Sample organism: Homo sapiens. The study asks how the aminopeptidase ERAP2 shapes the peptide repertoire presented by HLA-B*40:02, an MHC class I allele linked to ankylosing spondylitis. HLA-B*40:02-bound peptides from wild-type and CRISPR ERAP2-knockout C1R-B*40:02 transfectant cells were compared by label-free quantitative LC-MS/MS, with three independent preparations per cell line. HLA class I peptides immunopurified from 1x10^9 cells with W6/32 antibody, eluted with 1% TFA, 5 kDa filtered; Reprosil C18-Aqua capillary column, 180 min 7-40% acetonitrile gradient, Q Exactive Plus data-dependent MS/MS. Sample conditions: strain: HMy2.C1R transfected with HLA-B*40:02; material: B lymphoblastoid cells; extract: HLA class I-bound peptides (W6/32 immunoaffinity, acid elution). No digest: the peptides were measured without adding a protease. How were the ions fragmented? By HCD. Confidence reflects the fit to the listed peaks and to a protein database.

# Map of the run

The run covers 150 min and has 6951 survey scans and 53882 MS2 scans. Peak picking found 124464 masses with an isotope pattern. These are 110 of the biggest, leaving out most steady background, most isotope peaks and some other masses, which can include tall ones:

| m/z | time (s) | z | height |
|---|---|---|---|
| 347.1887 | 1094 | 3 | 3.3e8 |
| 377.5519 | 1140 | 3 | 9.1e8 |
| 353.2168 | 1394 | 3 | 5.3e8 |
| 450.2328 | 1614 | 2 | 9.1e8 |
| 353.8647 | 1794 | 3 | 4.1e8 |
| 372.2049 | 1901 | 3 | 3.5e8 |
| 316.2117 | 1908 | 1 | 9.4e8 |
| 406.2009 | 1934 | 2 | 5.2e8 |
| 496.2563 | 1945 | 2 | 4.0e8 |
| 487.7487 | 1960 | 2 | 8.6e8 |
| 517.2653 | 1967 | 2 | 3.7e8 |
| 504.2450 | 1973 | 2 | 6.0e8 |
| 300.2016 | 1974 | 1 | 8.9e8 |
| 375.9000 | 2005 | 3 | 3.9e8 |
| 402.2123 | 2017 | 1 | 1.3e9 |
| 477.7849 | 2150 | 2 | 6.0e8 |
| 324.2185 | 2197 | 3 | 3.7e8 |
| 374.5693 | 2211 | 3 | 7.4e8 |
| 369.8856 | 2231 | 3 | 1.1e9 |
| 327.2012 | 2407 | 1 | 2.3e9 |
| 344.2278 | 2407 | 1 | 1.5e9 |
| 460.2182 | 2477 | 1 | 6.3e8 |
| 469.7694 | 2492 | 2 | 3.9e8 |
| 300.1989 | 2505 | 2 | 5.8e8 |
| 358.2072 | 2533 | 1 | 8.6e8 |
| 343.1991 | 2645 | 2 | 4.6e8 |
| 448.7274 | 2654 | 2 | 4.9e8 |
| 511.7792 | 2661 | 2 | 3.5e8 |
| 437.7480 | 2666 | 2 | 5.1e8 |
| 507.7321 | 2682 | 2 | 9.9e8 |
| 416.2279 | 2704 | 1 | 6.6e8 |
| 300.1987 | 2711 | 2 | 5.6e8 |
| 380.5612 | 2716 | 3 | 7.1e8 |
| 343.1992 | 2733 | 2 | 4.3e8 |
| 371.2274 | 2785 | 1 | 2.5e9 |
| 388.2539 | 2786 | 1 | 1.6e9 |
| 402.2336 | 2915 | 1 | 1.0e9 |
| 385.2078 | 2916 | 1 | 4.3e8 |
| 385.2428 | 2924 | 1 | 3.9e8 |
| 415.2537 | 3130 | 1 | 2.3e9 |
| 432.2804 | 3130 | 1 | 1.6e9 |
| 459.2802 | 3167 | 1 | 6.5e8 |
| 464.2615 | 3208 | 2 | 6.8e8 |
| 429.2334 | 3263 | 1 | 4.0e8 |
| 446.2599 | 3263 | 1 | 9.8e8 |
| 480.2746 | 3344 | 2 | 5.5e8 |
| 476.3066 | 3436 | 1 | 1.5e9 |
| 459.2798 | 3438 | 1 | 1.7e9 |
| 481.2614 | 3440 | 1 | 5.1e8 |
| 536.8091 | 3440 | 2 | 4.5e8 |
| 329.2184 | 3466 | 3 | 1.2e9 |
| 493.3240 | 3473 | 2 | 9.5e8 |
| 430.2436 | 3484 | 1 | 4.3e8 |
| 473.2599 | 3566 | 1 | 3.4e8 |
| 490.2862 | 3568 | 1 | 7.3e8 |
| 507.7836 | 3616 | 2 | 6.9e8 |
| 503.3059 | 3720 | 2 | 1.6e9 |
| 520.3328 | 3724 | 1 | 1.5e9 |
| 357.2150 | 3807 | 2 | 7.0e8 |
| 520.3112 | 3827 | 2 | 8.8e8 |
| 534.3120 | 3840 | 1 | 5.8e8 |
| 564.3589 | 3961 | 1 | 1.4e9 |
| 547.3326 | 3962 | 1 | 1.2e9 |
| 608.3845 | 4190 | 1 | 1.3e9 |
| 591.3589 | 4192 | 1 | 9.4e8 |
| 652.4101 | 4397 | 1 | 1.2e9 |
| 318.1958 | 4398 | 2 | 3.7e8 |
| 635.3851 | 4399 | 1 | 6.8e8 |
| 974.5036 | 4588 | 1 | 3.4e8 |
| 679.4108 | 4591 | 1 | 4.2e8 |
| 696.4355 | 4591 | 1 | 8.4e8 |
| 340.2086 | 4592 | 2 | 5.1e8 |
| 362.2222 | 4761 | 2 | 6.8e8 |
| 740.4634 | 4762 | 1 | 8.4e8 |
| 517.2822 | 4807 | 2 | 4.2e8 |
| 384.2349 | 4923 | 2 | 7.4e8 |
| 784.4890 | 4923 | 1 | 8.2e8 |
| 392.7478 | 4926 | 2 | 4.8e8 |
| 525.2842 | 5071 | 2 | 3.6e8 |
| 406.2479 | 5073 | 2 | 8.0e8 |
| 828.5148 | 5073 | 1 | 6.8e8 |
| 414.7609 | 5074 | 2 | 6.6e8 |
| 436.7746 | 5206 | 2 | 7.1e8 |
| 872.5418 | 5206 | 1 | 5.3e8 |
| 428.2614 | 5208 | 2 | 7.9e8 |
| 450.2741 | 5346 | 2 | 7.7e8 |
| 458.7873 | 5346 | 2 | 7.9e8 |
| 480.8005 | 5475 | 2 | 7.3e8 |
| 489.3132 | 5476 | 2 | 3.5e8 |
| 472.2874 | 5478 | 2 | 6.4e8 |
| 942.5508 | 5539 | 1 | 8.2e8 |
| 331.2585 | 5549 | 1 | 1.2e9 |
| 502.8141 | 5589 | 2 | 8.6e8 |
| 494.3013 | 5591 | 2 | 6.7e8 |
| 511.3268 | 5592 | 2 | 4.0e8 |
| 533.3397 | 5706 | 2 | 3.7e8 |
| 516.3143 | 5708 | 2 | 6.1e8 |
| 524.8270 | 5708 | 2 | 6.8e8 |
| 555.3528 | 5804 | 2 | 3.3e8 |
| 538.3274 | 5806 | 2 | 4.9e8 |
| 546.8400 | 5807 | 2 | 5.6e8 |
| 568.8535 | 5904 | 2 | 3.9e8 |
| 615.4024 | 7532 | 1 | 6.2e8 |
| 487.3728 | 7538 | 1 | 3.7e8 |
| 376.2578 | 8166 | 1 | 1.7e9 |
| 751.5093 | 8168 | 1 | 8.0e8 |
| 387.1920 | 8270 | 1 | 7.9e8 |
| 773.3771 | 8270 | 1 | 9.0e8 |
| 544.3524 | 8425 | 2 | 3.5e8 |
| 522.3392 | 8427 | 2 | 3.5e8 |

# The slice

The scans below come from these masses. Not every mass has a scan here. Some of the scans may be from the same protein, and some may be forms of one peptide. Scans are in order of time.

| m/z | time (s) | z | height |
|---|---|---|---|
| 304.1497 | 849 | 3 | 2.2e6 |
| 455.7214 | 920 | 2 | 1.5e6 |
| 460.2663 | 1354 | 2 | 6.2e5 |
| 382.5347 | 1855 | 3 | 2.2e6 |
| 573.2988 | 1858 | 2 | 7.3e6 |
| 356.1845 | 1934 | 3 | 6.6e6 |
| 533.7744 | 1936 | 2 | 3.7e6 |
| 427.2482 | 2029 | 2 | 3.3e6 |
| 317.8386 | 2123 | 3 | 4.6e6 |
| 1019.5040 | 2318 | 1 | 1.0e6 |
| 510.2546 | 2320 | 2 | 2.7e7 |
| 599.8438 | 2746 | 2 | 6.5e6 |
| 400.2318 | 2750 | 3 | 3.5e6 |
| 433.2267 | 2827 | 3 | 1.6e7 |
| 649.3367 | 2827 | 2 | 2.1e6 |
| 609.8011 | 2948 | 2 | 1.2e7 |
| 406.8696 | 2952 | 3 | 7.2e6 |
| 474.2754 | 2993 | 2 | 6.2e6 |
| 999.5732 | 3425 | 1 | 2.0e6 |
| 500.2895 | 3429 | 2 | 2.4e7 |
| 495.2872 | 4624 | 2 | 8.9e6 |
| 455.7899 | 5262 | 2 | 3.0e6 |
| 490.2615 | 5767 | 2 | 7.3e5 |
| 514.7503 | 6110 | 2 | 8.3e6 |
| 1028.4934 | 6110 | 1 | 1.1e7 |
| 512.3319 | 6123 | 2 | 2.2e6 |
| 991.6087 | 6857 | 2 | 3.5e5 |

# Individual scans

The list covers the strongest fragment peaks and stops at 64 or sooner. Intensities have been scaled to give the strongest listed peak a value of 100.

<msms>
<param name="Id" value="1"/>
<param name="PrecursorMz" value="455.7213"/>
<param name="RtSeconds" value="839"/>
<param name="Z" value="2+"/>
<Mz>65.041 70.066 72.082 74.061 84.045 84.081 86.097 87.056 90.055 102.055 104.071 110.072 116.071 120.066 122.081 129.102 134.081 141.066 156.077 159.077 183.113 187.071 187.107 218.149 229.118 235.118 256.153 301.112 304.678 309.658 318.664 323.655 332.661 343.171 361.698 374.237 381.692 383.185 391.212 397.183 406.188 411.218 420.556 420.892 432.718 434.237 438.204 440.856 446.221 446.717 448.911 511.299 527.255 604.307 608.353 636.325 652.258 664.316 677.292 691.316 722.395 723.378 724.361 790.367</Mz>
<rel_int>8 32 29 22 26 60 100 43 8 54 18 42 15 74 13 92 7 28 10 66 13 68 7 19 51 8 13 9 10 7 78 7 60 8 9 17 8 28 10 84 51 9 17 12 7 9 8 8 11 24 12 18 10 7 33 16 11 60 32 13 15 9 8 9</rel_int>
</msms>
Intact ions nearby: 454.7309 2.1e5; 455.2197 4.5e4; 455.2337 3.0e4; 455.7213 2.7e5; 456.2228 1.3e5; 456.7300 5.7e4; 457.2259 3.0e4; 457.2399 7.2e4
Marked peaks: b2+ +GE = 187.071, b3+ +R = 343.171, b5+ +PS = 527.255, b6+ +H = 664.316, b6++ = 332.661, b7++ +E = 397.183, y2-H2O+ = 229.118, b6-H2O++ = 323.655, a2+ = 159.077, prec-H2O++ = 446.717, Imm-P = 70.066, Imm-V = 72.082, Imm-E-H2O = 84.045, Imm-E = 102.055, Imm-H = 110.072
Proposed sequence: GERPSHEV
Confidence in the match: very likely
From: RNA helicase aquarius (AQR, O60306)

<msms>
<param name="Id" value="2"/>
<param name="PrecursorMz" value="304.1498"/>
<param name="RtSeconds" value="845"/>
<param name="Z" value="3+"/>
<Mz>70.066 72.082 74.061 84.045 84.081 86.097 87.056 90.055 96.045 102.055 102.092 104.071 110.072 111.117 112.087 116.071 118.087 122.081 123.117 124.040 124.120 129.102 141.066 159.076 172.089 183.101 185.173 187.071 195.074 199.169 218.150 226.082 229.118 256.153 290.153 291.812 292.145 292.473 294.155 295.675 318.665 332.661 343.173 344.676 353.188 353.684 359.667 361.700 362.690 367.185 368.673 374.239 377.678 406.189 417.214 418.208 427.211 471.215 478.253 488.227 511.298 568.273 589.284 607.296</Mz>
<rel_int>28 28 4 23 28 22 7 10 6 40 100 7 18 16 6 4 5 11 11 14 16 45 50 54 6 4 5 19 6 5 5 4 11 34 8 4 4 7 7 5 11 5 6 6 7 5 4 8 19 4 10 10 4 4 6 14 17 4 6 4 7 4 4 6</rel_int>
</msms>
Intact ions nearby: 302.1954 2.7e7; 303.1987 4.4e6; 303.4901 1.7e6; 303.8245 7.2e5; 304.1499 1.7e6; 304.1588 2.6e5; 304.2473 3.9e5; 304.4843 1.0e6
Same neutral mass as scan 1, at another charge and at about the same time. Shared peaks include scan 1's b2+, b3+ and b6++.
Marked peaks: y1+ +V = 118.087, y4+ +SHE = 471.215, y5+ +P = 568.273, y6++ +R = 362.690, y7++ +E = 427.211, b2+ +GE = 187.071, b3+ +R = 343.173, b3++ = 172.089, b6++ +PSH = 332.661, y2-H2O+ = 229.118, y6-H2O++ = 353.684, y7-H2O++ = 418.208, a2+ = 159.076, internal RPSH = 478.253, Imm-P = 70.066, Imm-V = 72.082, Imm-E-H2O = 84.045, Imm-E = 102.055, Imm-H = 110.072, Imm-R-NH3 = 112.087
Proposed sequence: GERPSHEV
Confidence in the match: near certain
From: RNA helicase aquarius (AQR, O60306)

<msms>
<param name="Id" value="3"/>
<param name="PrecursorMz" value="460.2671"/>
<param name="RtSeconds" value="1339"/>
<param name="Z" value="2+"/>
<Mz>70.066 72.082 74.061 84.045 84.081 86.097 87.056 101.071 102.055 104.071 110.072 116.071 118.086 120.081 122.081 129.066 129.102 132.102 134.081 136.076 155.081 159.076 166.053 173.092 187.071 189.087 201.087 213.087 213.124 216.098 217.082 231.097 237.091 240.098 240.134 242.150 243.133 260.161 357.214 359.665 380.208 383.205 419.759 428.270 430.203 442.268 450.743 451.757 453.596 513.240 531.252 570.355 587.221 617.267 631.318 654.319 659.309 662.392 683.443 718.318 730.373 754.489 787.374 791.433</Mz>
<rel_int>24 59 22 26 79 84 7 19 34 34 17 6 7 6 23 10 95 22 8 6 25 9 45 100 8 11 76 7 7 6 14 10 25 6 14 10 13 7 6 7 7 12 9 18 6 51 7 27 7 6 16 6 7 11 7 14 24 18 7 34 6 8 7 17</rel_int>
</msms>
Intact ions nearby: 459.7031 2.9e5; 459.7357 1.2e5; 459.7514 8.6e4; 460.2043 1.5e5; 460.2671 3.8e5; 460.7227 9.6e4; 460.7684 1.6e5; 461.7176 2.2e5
Marked peaks: y1+ +M(ox) = 166.053, y2+ +A = 237.091, y6+ = 662.392, y7+ +E = 791.433, b5+ = 570.355, b6+ +I = 683.443, b7+ +A = 754.489, y2-CH4SO+ = 173.092, b2-H2O+ = 240.134, prec-CH4SO++ = 428.270, prec-NH3++ = 451.757, Imm-E-H2O = 84.045, Imm-K-NH3 = 84.081, Imm-L/I = 86.097, Imm-E = 102.055
Proposed sequence: KEAKIIAM(ox)
Confidence in the match: near certain
From: RNA helicase aquarius (AQR, O60306)

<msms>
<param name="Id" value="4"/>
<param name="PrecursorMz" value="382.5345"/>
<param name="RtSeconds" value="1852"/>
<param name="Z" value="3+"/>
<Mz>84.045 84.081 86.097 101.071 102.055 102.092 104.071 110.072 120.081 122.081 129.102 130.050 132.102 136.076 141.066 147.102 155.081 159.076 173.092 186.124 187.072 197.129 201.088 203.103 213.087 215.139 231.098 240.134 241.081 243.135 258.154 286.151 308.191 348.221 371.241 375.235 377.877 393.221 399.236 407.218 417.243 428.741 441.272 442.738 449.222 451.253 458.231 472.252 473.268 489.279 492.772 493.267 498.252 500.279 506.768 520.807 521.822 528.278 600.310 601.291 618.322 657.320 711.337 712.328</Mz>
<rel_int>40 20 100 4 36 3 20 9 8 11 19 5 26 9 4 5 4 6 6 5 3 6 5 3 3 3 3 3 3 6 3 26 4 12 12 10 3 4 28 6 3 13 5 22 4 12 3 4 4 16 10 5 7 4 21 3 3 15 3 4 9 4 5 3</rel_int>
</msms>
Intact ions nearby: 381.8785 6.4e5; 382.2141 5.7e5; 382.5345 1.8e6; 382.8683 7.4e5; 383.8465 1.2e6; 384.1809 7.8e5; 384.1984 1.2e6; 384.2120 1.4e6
Marked peaks: y1+ +L = 132.102, y3+ +SR = 375.235, y4+ +N = 489.279, y5+ +E = 618.322, b2+ +RE = 286.151, b3+ +I = 399.236, b4+ +E = 528.278, b5+ +E = 657.320, y4-NH3+ = 472.252, y5-H2O+ = 600.310, y5-NH3+ = 601.291, a2+ = 258.154, a3+ = 371.241, a4+ = 500.279, Imm-E-H2O = 84.045, Imm-L/I = 86.097, Imm-E = 102.055
Proposed sequence: REIEENSRL
Confidence in the match: near certain
From: Pyridoxal-dependent decarboxylase domain-containing protein 1 (PDXDC1, Q6P996)

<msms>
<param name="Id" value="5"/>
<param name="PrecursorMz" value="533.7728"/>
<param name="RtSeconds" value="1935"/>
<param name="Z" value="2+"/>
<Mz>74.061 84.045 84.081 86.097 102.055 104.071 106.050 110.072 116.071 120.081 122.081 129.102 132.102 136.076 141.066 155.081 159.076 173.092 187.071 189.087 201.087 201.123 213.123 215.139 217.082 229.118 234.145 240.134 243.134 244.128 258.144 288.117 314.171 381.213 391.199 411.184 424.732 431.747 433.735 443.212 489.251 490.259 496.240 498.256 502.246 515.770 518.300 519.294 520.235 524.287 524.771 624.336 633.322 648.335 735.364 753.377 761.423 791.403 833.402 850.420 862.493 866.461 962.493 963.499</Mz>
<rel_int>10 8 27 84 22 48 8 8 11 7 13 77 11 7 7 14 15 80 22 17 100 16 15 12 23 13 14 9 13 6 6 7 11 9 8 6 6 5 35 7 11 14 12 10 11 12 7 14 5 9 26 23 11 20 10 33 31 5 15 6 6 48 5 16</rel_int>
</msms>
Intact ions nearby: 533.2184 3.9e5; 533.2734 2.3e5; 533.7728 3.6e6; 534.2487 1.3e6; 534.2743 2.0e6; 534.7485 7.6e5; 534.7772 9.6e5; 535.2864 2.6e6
Marked peaks: y1+ +S = 106.050, y2+ +K = 234.145, y4+ +FD = 496.240, y5+ +K = 624.336, y6+ +E = 753.377, y7+ +I = 866.461, y7++ = 433.735, y8++ +E = 498.256, b2+ +AE = 201.087, b3+ +I = 314.171, b4+ +E = 443.212, b7+ +KFD = 833.402, y6-H2O+ = 735.364, y7-H2O++ = 424.732, y8-H2O++ = 489.251, a2+ = 173.092, prec-H2O++ = 524.771, internal EI-CO = 215.139, internal EK-H2O = 240.134, internal EI = 243.134, internal DK = 244.128, internal EK = 258.144, internal KFD = 391.199, internal IEKF = 518.300, internal KFDK = 519.294, Imm-E-H2O = 84.045, Imm-K-NH3 = 84.081, Imm-L/I = 86.097, Imm-E = 102.055, Imm-F = 120.081
Proposed sequence: AEIEKFDKS
Confidence in the match: near certain
From: Thymosin beta-4 (TMSB4X, P62328) (or a close relative)

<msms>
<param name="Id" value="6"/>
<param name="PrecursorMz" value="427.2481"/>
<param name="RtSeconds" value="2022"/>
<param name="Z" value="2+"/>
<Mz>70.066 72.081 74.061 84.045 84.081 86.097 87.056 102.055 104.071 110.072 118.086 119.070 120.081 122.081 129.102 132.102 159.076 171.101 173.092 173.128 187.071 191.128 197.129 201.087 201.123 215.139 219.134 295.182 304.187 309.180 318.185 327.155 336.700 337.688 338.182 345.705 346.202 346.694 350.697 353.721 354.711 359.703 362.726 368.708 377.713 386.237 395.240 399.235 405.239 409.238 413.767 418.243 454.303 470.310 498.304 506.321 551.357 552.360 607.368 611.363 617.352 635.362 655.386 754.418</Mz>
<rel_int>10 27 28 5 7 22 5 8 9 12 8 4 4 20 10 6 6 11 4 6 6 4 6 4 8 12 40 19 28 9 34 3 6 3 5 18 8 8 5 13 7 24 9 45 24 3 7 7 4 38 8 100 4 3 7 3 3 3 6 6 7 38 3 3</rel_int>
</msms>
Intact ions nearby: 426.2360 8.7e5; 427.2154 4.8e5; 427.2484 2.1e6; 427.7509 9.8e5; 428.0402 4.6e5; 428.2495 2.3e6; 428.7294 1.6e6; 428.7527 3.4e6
Marked peaks: no ion series assigned
Proposed sequence: unknown

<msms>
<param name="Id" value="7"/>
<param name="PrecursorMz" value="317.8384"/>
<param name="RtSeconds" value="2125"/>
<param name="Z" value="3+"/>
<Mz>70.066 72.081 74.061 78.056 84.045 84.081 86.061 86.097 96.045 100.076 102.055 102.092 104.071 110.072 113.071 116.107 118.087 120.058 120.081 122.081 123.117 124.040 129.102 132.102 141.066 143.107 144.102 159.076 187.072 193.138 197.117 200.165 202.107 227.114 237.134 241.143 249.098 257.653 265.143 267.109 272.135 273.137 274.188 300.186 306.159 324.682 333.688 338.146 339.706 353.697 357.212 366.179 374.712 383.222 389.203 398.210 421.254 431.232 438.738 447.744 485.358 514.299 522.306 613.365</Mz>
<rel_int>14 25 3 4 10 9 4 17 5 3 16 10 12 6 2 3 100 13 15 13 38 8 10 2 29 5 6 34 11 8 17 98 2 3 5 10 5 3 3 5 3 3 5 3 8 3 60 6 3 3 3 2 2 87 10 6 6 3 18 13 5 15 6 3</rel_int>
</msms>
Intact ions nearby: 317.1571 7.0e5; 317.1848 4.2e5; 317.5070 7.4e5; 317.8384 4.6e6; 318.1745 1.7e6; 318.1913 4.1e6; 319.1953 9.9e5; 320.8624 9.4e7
Marked peaks: y1+ +V = 118.087, y2+ +R = 274.188, y3+ +F = 421.254, y4+ +T = 522.306, y5++ +R = 339.706, y6++ +S = 383.222, y7++ +E = 447.744, b2+ +GE = 187.072, y1-H2O+ = 100.076, y6-NH3++ = 374.712, y7-H2O++ = 438.738, a2+ = 159.076, Imm-V = 72.081, Imm-T = 74.061, Imm-E-H2O = 84.045, Imm-E = 102.055, Imm-F = 120.081
Proposed sequence: GESRTFRV
Confidence in the match: near certain
From: RNA helicase aquarius (AQR, O60306)

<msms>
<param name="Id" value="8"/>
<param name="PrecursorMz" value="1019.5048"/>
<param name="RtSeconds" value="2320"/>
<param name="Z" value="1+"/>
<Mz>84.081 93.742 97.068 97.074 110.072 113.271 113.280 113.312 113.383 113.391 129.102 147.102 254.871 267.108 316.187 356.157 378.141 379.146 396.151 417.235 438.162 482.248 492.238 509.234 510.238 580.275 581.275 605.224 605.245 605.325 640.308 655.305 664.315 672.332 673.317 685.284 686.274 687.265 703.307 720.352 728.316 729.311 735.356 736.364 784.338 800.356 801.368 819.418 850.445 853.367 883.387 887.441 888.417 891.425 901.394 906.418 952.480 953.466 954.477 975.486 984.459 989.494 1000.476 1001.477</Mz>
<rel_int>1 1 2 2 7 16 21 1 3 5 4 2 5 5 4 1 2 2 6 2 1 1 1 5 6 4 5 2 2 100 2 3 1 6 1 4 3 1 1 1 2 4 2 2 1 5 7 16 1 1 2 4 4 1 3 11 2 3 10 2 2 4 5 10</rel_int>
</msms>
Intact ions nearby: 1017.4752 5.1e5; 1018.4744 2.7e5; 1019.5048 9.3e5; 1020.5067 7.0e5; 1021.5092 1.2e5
Marked peaks: y5+ = 605.325, y6+ +D = 720.352, y7+ +V = 819.418, b6+ = 672.332, b7+ +E = 801.368, b8+ +S = 888.417, b6-NH3+ = 655.305, b7-NH3+ = 784.338, prec-H2O+ = 1001.477
Proposed sequence: AEVDTRESL
Confidence in the match: near certain
From: RNA helicase aquarius (AQR, O60306)

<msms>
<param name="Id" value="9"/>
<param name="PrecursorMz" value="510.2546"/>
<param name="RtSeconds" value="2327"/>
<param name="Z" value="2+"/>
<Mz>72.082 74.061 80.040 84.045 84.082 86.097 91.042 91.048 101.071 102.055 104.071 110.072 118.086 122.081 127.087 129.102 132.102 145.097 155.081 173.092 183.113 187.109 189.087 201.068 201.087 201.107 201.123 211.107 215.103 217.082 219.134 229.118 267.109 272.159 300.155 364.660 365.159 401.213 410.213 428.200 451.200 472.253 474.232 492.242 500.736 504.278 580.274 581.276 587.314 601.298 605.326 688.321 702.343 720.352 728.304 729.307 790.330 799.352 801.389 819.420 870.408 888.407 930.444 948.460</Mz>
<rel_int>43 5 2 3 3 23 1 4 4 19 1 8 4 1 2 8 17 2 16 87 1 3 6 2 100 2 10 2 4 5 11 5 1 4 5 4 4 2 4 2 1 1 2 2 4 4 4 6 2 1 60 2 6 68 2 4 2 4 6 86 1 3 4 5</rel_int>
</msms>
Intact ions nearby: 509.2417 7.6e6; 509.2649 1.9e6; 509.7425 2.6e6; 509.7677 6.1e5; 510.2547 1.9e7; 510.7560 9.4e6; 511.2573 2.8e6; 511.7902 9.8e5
The same neutral mass as scan 8, in a different charge state and at about the same time. Recurring here: that scan's b8+, y5+, y6+ and y7+.
Marked peaks: y1+ +L = 132.102, y2+ +S = 219.134, y4+ +RE = 504.278, y5+ +T = 605.326, y6+ +D = 720.352, y7+ +V = 819.420, y7++ = 410.213, y8+ +E = 948.460, b2+ +AE = 201.087, b3+ +V = 300.155, b8+ = 888.407, y2-H2O+ = 201.123, y5-H2O+ = 587.314, y6-H2O+ = 702.343, y7-H2O++ = 401.213, y8-H2O+ = 930.444, a2+ = 173.092, a3+ = 272.159, internal VD-CO = 187.109, internal DT-CO = 189.087, internal EV-H2O = 211.107, internal VD = 215.103, internal DT = 217.082, internal EV = 229.118, internal VDTR = 472.253, internal TRES = 474.232, Imm-V = 72.082, Imm-T = 74.061, Imm-E-H2O = 84.045, Imm-L/I = 86.097, Imm-E = 102.055
Proposed sequence: AEVDTRESL
Confidence in the match: near certain
From: RNA helicase aquarius (AQR, O60306)

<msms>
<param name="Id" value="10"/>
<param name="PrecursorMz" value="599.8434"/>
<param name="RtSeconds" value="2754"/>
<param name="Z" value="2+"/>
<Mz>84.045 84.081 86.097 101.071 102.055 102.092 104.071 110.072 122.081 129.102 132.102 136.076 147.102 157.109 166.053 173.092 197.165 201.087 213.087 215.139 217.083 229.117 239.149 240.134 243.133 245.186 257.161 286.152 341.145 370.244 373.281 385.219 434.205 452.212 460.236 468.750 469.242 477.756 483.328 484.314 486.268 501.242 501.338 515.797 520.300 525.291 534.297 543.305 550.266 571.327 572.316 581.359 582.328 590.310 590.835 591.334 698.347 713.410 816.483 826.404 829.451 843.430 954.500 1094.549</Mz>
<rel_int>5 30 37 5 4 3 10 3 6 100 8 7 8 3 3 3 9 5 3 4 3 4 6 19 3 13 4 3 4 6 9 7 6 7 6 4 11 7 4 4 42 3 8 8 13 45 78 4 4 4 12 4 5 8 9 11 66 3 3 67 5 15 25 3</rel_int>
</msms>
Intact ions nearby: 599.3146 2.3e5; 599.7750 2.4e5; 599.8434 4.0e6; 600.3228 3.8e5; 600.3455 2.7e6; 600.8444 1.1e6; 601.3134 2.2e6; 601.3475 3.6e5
Marked peaks: y1+ +L = 132.102, y2+ +L = 245.186, y3+ +K = 373.281, y4+ +Q = 501.338, b2+ +RE = 286.152, b3+ +V = 385.219, b4+ +T = 486.268, b6+ +PD = 698.347, b7+ +Q = 826.404, b8+ +K = 954.500, b8++ = 477.756, b9++ +L = 534.297, y4-H2O+ = 483.328, y4-NH3+ = 484.314, b4-NH3+ = 469.242, b8-H2O++ = 468.750, b9-H2O++ = 525.291, prec-H2O++ = 590.835, prec-NH3++ = 591.334, internal PD = 213.087, internal EV = 229.117, internal QK = 257.161, internal PDQ = 341.145, internal QKL = 370.244, internal PDQKL = 582.328, Imm-E-H2O = 84.045, Imm-K-NH3 = 84.081, Imm-L/I = 86.097, Imm-Q = 101.071, Imm-E = 102.055
Proposed sequence: REVTPDQKLL
Confidence in the match: near certain
From: PRELI domain-containing protein 1, mitochondrial (PRELID1, Q9Y255)

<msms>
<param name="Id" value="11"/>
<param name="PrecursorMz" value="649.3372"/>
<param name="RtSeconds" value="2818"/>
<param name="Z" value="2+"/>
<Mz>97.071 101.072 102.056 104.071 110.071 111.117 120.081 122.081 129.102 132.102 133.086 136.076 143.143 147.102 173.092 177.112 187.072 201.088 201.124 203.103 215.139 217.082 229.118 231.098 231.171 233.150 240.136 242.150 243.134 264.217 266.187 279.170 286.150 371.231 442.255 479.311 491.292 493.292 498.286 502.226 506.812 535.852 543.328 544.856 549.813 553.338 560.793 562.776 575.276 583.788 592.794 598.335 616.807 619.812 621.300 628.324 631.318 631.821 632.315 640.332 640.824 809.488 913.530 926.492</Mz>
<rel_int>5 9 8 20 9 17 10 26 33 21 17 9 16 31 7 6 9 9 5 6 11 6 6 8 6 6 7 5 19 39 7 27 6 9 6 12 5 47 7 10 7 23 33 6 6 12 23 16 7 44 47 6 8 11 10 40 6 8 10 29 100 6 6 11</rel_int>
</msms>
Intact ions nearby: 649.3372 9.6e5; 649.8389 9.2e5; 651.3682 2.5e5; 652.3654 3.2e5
Marked peaks: y1+ +L = 132.102, y4+ +FYR = 598.335, b2+ +RE = 286.150, b3+ +R = 442.255, b8++ = 583.788, y8-NH3++ = 562.776, b8-NH3++ = 575.276, prec-H2O++ = 640.332, prec-NH3++ = 640.824, Imm-E = 102.056, Imm-F = 120.081, Imm-Y = 136.076
Proposed sequence: REREEFYRL
Confidence in the match: very likely
From: V-type proton ATPase subunit D (ATP6V1D, Q9Y5K8)

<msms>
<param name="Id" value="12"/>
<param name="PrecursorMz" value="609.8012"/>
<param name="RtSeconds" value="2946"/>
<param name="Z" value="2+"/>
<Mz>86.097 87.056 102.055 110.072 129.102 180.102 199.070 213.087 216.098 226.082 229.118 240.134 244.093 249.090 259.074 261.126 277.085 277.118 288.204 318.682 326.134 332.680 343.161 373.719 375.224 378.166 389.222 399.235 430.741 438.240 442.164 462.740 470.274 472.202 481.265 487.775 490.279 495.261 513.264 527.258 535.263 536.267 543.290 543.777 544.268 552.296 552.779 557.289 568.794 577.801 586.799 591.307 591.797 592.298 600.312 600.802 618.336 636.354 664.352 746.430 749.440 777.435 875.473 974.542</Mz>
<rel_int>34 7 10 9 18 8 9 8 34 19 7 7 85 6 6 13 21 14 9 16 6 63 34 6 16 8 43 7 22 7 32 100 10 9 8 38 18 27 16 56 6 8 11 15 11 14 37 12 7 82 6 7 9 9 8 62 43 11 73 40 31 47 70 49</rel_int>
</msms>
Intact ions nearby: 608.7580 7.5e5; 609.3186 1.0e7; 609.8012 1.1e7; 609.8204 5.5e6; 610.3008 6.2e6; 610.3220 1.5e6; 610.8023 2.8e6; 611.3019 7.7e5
Marked peaks: y3+ +M(ox)EF = 442.164, b3+ +REI = 399.235, b4+ +A = 470.274, b6+ +GH = 664.352, b6++ = 332.680, b7+ +I = 777.435, b7++ = 389.222, b8++ +M(ox) = 462.740, b9++ +E = 527.258, y2-H2O+ = 277.118, y3-CH4SO+ = 378.166, a6+ = 636.354, a7+ = 749.440, prec-CH4SO++ = 577.801, Imm-L/I = 86.097, Imm-E = 102.055, Imm-H = 110.072
Proposed sequence: REIAGHIM(ox)EF
Confidence in the match: near certain
From: Pumilio homolog 1 (PUM1, Q14671)

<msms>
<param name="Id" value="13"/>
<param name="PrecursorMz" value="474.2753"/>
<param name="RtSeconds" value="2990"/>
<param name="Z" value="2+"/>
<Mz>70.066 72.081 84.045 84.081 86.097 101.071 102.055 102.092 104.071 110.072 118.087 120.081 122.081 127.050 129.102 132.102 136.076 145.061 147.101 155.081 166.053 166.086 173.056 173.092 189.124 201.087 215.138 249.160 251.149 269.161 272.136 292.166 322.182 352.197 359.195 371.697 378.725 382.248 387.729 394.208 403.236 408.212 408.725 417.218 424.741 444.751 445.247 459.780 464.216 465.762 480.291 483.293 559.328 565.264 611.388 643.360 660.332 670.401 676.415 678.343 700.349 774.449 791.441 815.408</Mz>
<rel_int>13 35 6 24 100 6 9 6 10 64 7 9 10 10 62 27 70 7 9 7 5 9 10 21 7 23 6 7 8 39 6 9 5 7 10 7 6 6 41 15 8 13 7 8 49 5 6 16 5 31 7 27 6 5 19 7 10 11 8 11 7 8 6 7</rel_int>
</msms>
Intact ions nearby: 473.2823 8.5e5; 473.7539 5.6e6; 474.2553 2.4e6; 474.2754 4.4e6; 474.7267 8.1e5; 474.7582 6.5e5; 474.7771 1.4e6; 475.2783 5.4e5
Marked peaks: y1+ +V = 118.087, y6+ = 676.415, y7+ +D = 791.441, b2+ +RD = 272.136, b6++ = 359.195, b6-NH3+ = 700.349, prec-NH3++ = 465.762, Imm-V = 72.081, Imm-L/I = 86.097, Imm-F = 120.081
Proposed sequence: RDFAARLV
Confidence in the match: toss-up
From: Transcription initiation factor TFIID subunit 6 (TAF6, P49848), if the peptide is right
Likely also present: GDYKTIHL, 2+, precursor 473.75. Ions: y1+ = 132.102, b2+ = 173.056, y2+ = 269.161, y3+ = 382.248, b4+ = 464.216, y4+ = 483.293, b5+ = 565.264, y5+ = 611.388, b6+ = 678.343, y6+ = 774.449, b7+ = 815.408

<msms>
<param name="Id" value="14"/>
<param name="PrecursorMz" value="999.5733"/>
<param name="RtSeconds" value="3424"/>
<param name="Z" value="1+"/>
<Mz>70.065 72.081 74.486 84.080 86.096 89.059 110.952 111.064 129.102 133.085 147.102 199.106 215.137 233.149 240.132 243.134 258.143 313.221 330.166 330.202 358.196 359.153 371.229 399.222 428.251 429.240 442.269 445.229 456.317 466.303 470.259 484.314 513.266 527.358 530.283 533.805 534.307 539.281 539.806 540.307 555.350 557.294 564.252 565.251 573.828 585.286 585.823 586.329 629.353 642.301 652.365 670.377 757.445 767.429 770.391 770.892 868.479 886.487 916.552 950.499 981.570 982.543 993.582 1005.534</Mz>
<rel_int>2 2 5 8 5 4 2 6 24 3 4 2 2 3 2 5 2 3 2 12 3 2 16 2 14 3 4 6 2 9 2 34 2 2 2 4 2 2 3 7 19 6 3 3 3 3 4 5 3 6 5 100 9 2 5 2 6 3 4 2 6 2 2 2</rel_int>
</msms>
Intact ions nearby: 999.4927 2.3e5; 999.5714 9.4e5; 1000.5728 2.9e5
Marked peaks: y2+ +TL = 233.149, y3+ +P = 330.202, y4+ +D = 445.229, y6+ +IA = 629.353, y7+ +K = 757.445, y8+ +E = 886.487, b2+ +LE = 243.134, b3+ +K = 371.229, b4+ +I = 484.314, b5+ +A = 555.350, b6+ +D = 670.377, b7+ +P = 767.429, b8+ +T = 868.479, b4-H2O+ = 466.303, b6-H2O+ = 652.365, a2+ = 215.137, a4+ = 456.317, a5+ = 527.358, prec-H2O+ = 981.570, prec-NH3+ = 982.543, internal PT = 199.106, internal EK = 258.143, internal KIA = 313.221, internal KIAD = 428.251, internal EKIA = 442.269, Imm-P = 70.065, Imm-K-NH3 = 84.080, Imm-L/I = 86.096
Proposed sequence: LEKIADPTL
Confidence in the match: near certain
From: Pyridoxal-dependent decarboxylase domain-containing protein 1 (PDXDC1, Q6P996) (or a close relative)

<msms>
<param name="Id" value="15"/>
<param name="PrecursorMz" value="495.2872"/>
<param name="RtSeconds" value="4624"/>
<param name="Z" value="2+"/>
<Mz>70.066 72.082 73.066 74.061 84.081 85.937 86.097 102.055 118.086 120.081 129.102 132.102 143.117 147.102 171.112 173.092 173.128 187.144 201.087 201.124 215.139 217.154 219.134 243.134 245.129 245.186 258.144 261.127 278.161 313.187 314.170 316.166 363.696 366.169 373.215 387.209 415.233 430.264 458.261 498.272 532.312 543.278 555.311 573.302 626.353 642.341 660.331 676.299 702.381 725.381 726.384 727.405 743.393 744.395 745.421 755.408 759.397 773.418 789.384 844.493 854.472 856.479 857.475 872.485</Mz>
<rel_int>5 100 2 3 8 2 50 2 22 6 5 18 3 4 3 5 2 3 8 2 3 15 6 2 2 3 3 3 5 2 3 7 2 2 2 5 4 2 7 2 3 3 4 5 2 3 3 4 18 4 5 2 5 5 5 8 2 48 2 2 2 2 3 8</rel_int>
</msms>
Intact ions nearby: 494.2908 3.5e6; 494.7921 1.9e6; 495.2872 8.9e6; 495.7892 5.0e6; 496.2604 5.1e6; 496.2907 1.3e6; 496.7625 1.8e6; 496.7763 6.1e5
Marked peaks: y1+ +V = 118.086, y2+ +V = 217.154, y5+ +PFA = 532.312, b2+ +KE = 258.144, b4+ +SI = 458.261, b5+ +P = 555.311, b5++ = 278.161, b6+ +F = 702.381, b7+ +A = 773.418, b7++ = 387.209, b8+ +V = 872.485, b7-H2O+ = 755.408, b8-H2O+ = 854.472, a4+ = 430.264, a7+ = 745.421, a8+ = 844.493, internal AV-CO = 143.117, internal AV = 171.112, internal SI-CO = 173.128, internal SI = 201.124, internal PF = 245.129, internal PFA = 316.166, internal PFAV = 415.233, Imm-P = 70.066, Imm-V = 72.082, Imm-K-NH3 = 84.081, Imm-L/I = 86.097, Imm-E = 102.055, Imm-F = 120.081
Proposed sequence: KESIPFAVV
Confidence in the match: near certain
From: Septin-1 (SEPTIN1, Q8WYJ6)

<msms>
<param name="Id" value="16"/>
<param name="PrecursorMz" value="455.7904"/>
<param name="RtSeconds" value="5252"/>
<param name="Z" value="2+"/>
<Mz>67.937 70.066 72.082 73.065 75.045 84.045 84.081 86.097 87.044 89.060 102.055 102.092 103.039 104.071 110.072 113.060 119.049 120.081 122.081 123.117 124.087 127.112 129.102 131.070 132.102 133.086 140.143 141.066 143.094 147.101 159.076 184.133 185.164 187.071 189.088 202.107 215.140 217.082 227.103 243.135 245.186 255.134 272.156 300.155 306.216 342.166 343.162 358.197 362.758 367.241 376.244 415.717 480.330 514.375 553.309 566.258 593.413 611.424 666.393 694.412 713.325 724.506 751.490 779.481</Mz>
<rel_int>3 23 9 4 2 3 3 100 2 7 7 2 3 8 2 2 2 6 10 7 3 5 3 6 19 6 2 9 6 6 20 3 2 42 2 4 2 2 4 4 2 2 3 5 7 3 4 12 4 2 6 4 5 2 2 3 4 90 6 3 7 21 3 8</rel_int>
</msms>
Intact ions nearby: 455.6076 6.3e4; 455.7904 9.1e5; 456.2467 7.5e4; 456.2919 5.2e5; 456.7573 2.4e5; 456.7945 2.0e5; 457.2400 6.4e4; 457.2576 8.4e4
Marked peaks: y1+ +L = 132.102, y2+ +L = 245.186, y4+ +RL = 514.375, y5+ +P = 611.424, y5++ = 306.216, y6+ +L = 724.506, y6++ = 362.758, b2+ +GE = 187.071, b3+ +L = 300.155, b5+ +PR = 553.309, b6+ +L = 666.393, b7+ +L = 779.481, a2+ = 159.076, internal EL-CO = 215.140, internal EL = 243.135, internal LPRL = 480.330, Imm-P = 70.066, Imm-E-H2O = 84.045, Imm-L/I = 86.097, Imm-E = 102.055
Proposed sequence: GELPRLLL
Confidence in the match: near certain
From: Complement decay-accelerating factor (CD55, P08174)

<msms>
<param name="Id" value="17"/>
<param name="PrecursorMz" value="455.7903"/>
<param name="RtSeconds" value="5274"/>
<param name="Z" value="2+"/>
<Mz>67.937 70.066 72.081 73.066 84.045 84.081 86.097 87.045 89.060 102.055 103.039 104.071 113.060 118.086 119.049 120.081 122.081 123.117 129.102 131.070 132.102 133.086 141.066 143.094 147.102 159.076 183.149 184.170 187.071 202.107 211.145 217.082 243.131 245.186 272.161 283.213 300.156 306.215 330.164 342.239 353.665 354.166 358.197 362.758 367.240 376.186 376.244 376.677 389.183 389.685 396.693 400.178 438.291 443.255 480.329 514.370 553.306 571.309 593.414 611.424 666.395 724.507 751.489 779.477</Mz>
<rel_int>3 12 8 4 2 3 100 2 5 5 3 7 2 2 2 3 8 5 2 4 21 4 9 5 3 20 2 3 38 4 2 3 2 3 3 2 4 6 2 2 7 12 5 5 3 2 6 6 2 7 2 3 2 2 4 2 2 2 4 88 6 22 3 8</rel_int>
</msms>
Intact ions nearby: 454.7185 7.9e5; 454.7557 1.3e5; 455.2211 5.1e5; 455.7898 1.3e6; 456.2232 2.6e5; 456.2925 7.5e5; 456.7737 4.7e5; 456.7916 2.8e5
Same precursor as scan 16 and at about the same time. Recurring here: scan 16's b7+, y1+, y2+, y4+, y5+, y5++, y6+ and y6++.
Marked peaks: y1+ +L = 132.102, y2+ +L = 245.186, y4+ +RL = 514.370, y5+ +P = 611.424, y5++ = 306.215, y6+ +L = 724.507, y6++ = 362.758, b2+ +GE = 187.071, b3+ +L = 300.156, b5+ +PR = 553.306, b6+ +L = 666.395, b7+ +L = 779.477, a2+ = 159.076, a3+ = 272.161, internal LP-CO = 183.149, internal LP = 211.145, internal LPRL = 480.329, Imm-P = 70.066, Imm-E-H2O = 84.045, Imm-L/I = 86.097, Imm-E = 102.055
Proposed sequence: GELPRLLL
Confidence in the match: near certain
From: Complement decay-accelerating factor (CD55, P08174)

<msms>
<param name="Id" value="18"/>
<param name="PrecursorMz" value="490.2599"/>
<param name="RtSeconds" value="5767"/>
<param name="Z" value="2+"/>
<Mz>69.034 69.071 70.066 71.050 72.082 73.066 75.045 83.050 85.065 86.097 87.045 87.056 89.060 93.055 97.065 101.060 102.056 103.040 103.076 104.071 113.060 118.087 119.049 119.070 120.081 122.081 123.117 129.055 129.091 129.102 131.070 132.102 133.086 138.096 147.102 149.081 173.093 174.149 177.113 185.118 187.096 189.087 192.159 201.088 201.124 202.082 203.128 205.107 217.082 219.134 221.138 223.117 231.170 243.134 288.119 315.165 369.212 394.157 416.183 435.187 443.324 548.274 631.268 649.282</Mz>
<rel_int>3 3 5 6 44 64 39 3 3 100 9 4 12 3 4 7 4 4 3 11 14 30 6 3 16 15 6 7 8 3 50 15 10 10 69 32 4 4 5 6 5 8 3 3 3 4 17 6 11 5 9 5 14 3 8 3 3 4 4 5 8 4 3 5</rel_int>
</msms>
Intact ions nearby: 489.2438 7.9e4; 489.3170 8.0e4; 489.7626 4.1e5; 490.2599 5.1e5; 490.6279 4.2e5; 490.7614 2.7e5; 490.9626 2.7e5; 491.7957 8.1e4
Marked peaks: y1+ +V = 118.087, y2+ +L = 231.170, b2+ +SE = 217.082, b3+ +A = 288.119, b4+ +F = 435.187, b5+ +L = 548.274, a2+ = 189.087, internal LSN = 315.165, Imm-V = 72.082, Imm-L/I = 86.097, Imm-N = 87.056, Imm-E = 102.056, Imm-F = 120.081
Proposed sequence: SEAFLSNLV
Confidence in the match: likely
From: 26S proteasome non-ATPase regulatory subunit 12 (PSMD12, O00232), if the peptide is right

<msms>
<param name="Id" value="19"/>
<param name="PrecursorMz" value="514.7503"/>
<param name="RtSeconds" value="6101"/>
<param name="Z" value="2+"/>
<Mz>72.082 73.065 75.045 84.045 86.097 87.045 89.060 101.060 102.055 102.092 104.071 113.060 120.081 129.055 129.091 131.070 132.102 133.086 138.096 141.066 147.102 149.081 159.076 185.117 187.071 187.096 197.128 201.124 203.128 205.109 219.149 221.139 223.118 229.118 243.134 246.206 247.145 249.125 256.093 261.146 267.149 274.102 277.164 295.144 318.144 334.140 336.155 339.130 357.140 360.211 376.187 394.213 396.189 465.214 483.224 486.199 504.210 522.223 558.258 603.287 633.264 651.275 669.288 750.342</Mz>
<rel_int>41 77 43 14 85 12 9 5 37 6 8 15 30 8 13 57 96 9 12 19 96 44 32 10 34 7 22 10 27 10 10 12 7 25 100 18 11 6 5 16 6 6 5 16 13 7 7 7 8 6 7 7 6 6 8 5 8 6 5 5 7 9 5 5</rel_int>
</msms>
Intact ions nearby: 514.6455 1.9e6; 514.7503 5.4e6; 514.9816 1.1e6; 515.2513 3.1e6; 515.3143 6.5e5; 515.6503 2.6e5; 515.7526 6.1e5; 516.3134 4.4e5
Marked peaks: y1+ +L = 132.102, y2+ +E = 261.146, y3+ +V = 360.211, b2+ +GE = 187.071, b3+ +S = 274.102, b5+ +TF = 522.223, b6+ +F = 669.288, y2-H2O+ = 243.134, b3-H2O+ = 256.093, b4-H2O+ = 357.140, b5-H2O+ = 504.210, b6-H2O+ = 651.275, b7-H2O+ = 750.342, a2+ = 159.076, internal STF-H2O = 318.144, internal STF = 336.155, internal FVE = 376.187, internal FFV = 394.213, internal TFF = 396.189, internal STFF = 483.224, Imm-V = 72.082, Imm-E-H2O = 84.045, Imm-L/I = 86.097, Imm-E = 102.055, Imm-F = 120.081
Proposed sequence: GESTFFVEL
Confidence in the match: near certain
From: DNA mismatch repair protein Msh6 (MSH6, P52701)

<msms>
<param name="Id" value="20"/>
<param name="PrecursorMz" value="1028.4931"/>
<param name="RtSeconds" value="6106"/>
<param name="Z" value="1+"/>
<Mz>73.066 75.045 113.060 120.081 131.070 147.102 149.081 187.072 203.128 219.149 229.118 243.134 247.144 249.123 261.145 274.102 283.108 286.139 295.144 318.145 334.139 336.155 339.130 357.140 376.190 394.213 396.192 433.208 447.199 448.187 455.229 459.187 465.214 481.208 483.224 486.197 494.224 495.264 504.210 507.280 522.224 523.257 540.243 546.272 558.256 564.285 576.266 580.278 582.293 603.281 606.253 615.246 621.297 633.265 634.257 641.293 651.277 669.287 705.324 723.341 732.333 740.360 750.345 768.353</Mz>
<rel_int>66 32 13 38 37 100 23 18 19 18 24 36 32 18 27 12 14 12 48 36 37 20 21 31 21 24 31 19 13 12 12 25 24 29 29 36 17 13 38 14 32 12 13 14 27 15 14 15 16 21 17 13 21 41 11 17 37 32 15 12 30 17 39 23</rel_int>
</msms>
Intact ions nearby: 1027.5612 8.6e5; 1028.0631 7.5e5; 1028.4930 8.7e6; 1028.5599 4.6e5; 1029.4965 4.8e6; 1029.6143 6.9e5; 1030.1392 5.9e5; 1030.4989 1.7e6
The same neutral mass as scan 19, at another charge and at about the same time. Shared peaks include that scan's b2+, b3+, b5+, b6+ and y2+.
Marked peaks: y2+ +EL = 261.145, y4+ +FV = 507.280, b2+ +GE = 187.072, b3+ +S = 274.102, b5+ +TF = 522.224, b6+ +F = 669.287, b7+ +V = 768.353, y2-H2O+ = 243.134, b4-H2O+ = 357.140, b5-H2O+ = 504.210, b6-H2O+ = 651.277, b7-H2O+ = 750.345, a5+ = 494.224, a6+ = 641.293, a7+ = 740.360, internal STF-H2O = 318.145, internal STF = 336.155, internal FFV = 394.213, internal TFF = 396.192, internal STFF = 483.224, internal FFVE = 523.257, Imm-F = 120.081
Proposed sequence: GESTFFVEL
Confidence in the match: near certain
From: DNA mismatch repair protein Msh6 (MSH6, P52701)

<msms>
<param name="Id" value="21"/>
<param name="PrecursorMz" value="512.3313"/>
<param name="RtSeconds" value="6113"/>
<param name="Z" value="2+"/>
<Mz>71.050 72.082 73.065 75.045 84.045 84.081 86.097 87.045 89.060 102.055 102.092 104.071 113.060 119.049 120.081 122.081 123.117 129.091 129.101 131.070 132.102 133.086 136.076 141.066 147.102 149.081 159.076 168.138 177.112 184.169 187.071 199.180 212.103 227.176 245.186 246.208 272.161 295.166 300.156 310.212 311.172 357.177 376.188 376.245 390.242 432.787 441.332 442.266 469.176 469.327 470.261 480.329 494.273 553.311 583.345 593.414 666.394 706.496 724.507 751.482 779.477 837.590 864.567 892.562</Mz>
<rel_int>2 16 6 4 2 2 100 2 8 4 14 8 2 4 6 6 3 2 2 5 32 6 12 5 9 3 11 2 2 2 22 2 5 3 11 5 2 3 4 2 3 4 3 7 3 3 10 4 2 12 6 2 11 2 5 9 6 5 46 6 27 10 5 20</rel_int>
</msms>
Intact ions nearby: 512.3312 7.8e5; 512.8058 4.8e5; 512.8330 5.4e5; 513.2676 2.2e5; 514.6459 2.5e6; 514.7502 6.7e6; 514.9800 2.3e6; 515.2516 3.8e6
Against scan 16, this peptide measures about 113.08 Da heavier. Shared peaks include that scan's b2+, b3+, b5+, b6+, b7+, y1+ and y2+. Moved by the same mass: that scan's y5+ to 724.507 (y6+ here), y6+ to 837.590 (y7+ here).
Marked peaks: y1+ +L = 132.102, y2+ +L = 245.186, y6+ = 724.507, y7+ +L = 837.590, b2+ +GE = 187.071, b3+ +L = 300.156, b5+ +PR = 553.311, b6+ +L = 666.394, b7+ +L = 779.477, b7++ = 390.242, b8+ +L = 892.562, y2-H2O+ = 227.176, a2+ = 159.076, a3+ = 272.161, a7+ = 751.482, a8+ = 864.567, internal LPRL = 480.329, internal PRLLL = 593.414, Imm-E-H2O = 84.045, Imm-L/I = 86.097, Imm-E = 102.055
Proposed sequence: GELPRLLLL
Confidence in the match: near certain
From: Complement decay-accelerating factor (CD55, P08174)

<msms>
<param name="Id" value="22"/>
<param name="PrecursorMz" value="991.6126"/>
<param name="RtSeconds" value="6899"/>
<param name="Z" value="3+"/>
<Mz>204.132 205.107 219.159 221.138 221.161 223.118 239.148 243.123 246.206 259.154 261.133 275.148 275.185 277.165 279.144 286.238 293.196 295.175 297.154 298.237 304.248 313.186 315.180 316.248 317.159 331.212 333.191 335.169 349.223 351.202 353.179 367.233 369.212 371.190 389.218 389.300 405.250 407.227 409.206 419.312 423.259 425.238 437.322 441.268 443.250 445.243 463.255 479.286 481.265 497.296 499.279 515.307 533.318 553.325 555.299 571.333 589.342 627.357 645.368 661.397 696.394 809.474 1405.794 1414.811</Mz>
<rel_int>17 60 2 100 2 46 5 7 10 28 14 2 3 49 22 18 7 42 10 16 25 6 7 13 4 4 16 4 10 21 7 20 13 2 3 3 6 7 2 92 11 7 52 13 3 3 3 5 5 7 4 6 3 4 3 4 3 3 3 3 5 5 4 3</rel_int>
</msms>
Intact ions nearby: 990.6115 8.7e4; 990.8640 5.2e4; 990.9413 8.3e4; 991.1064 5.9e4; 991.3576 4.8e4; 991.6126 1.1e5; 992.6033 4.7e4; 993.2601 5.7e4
Marked peaks: no ion series assigned
Proposed sequence: unknown

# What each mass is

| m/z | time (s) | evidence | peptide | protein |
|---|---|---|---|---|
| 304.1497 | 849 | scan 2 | GERPSHEV | AQR |
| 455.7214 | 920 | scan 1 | GERPSHEV | AQR |
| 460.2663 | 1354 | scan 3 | KEAKIIAM(ox) | AQR |
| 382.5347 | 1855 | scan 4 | REIEENSRL | PDXDC1 |
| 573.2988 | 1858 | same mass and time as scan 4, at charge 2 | REIEENSRL | PDXDC1 |
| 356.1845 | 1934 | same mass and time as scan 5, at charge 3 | AEIEKFDKS | TMSB4X (or a close relative) |
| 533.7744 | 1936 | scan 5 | AEIEKFDKS | TMSB4X (or a close relative) |
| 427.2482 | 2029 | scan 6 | unknown | - |
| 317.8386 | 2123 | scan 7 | GESRTFRV | AQR |
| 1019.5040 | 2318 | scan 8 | AEVDTRESL | AQR |
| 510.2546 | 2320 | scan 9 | AEVDTRESL | AQR |
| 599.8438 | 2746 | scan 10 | REVTPDQKLL | PRELID1 |
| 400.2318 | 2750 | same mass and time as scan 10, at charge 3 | REVTPDQKLL | PRELID1 |
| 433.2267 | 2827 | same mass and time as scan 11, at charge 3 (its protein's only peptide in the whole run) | REREEFYRL | ATP6V1D (rests on one peptide) |
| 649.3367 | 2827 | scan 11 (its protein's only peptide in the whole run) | REREEFYRL | ATP6V1D (rests on one peptide) |
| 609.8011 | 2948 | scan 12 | REIAGHIM(ox)EF | PUM1 |
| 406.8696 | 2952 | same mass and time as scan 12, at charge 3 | REIAGHIM(ox)EF | PUM1 |
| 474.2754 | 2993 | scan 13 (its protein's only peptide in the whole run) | RDFAARLV (uncertain) | TAF6, if the peptide is right (rests on one peptide) |
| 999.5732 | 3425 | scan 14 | LEKIADPTL | PDXDC1 (or a close relative) |
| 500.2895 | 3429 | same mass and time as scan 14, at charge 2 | LEKIADPTL | PDXDC1 (or a close relative) |
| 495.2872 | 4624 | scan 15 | KESIPFAVV | SEPTIN1 |
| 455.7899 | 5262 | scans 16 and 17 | GELPRLLL | CD55 |
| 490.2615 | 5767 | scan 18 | SEAFLSNLV (uncertain) | PSMD12, if the peptide is right |
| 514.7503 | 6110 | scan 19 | GESTFFVEL | MSH6 |
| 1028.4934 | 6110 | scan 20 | GESTFFVEL | MSH6 |
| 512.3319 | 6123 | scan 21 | GELPRLLLL | CD55 |
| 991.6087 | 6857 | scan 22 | unknown | - |

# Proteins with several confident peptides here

- Scans 1, 2, 3, 7, 8 and 9: 4 peptides of RNA helicase aquarius (AQR, O60306). These scans cover residues 357-365, 620-627, 1030-1037 and 1345-1352 of its 1485 residues.
- Scans 4 and 14: 2 peptides of Pyridoxal-dependent decarboxylase domain-containing protein 1 (PDXDC1, Q6P996). These scans cover residues 5-13 and 597-605 of its 788 residues. 1 of the peptides could also come from a close relative.
- Scans 16, 17 and 21: 2 peptides of Complement decay-accelerating factor (CD55, P08174). These scans cover residues 16-24 of its 381 residues.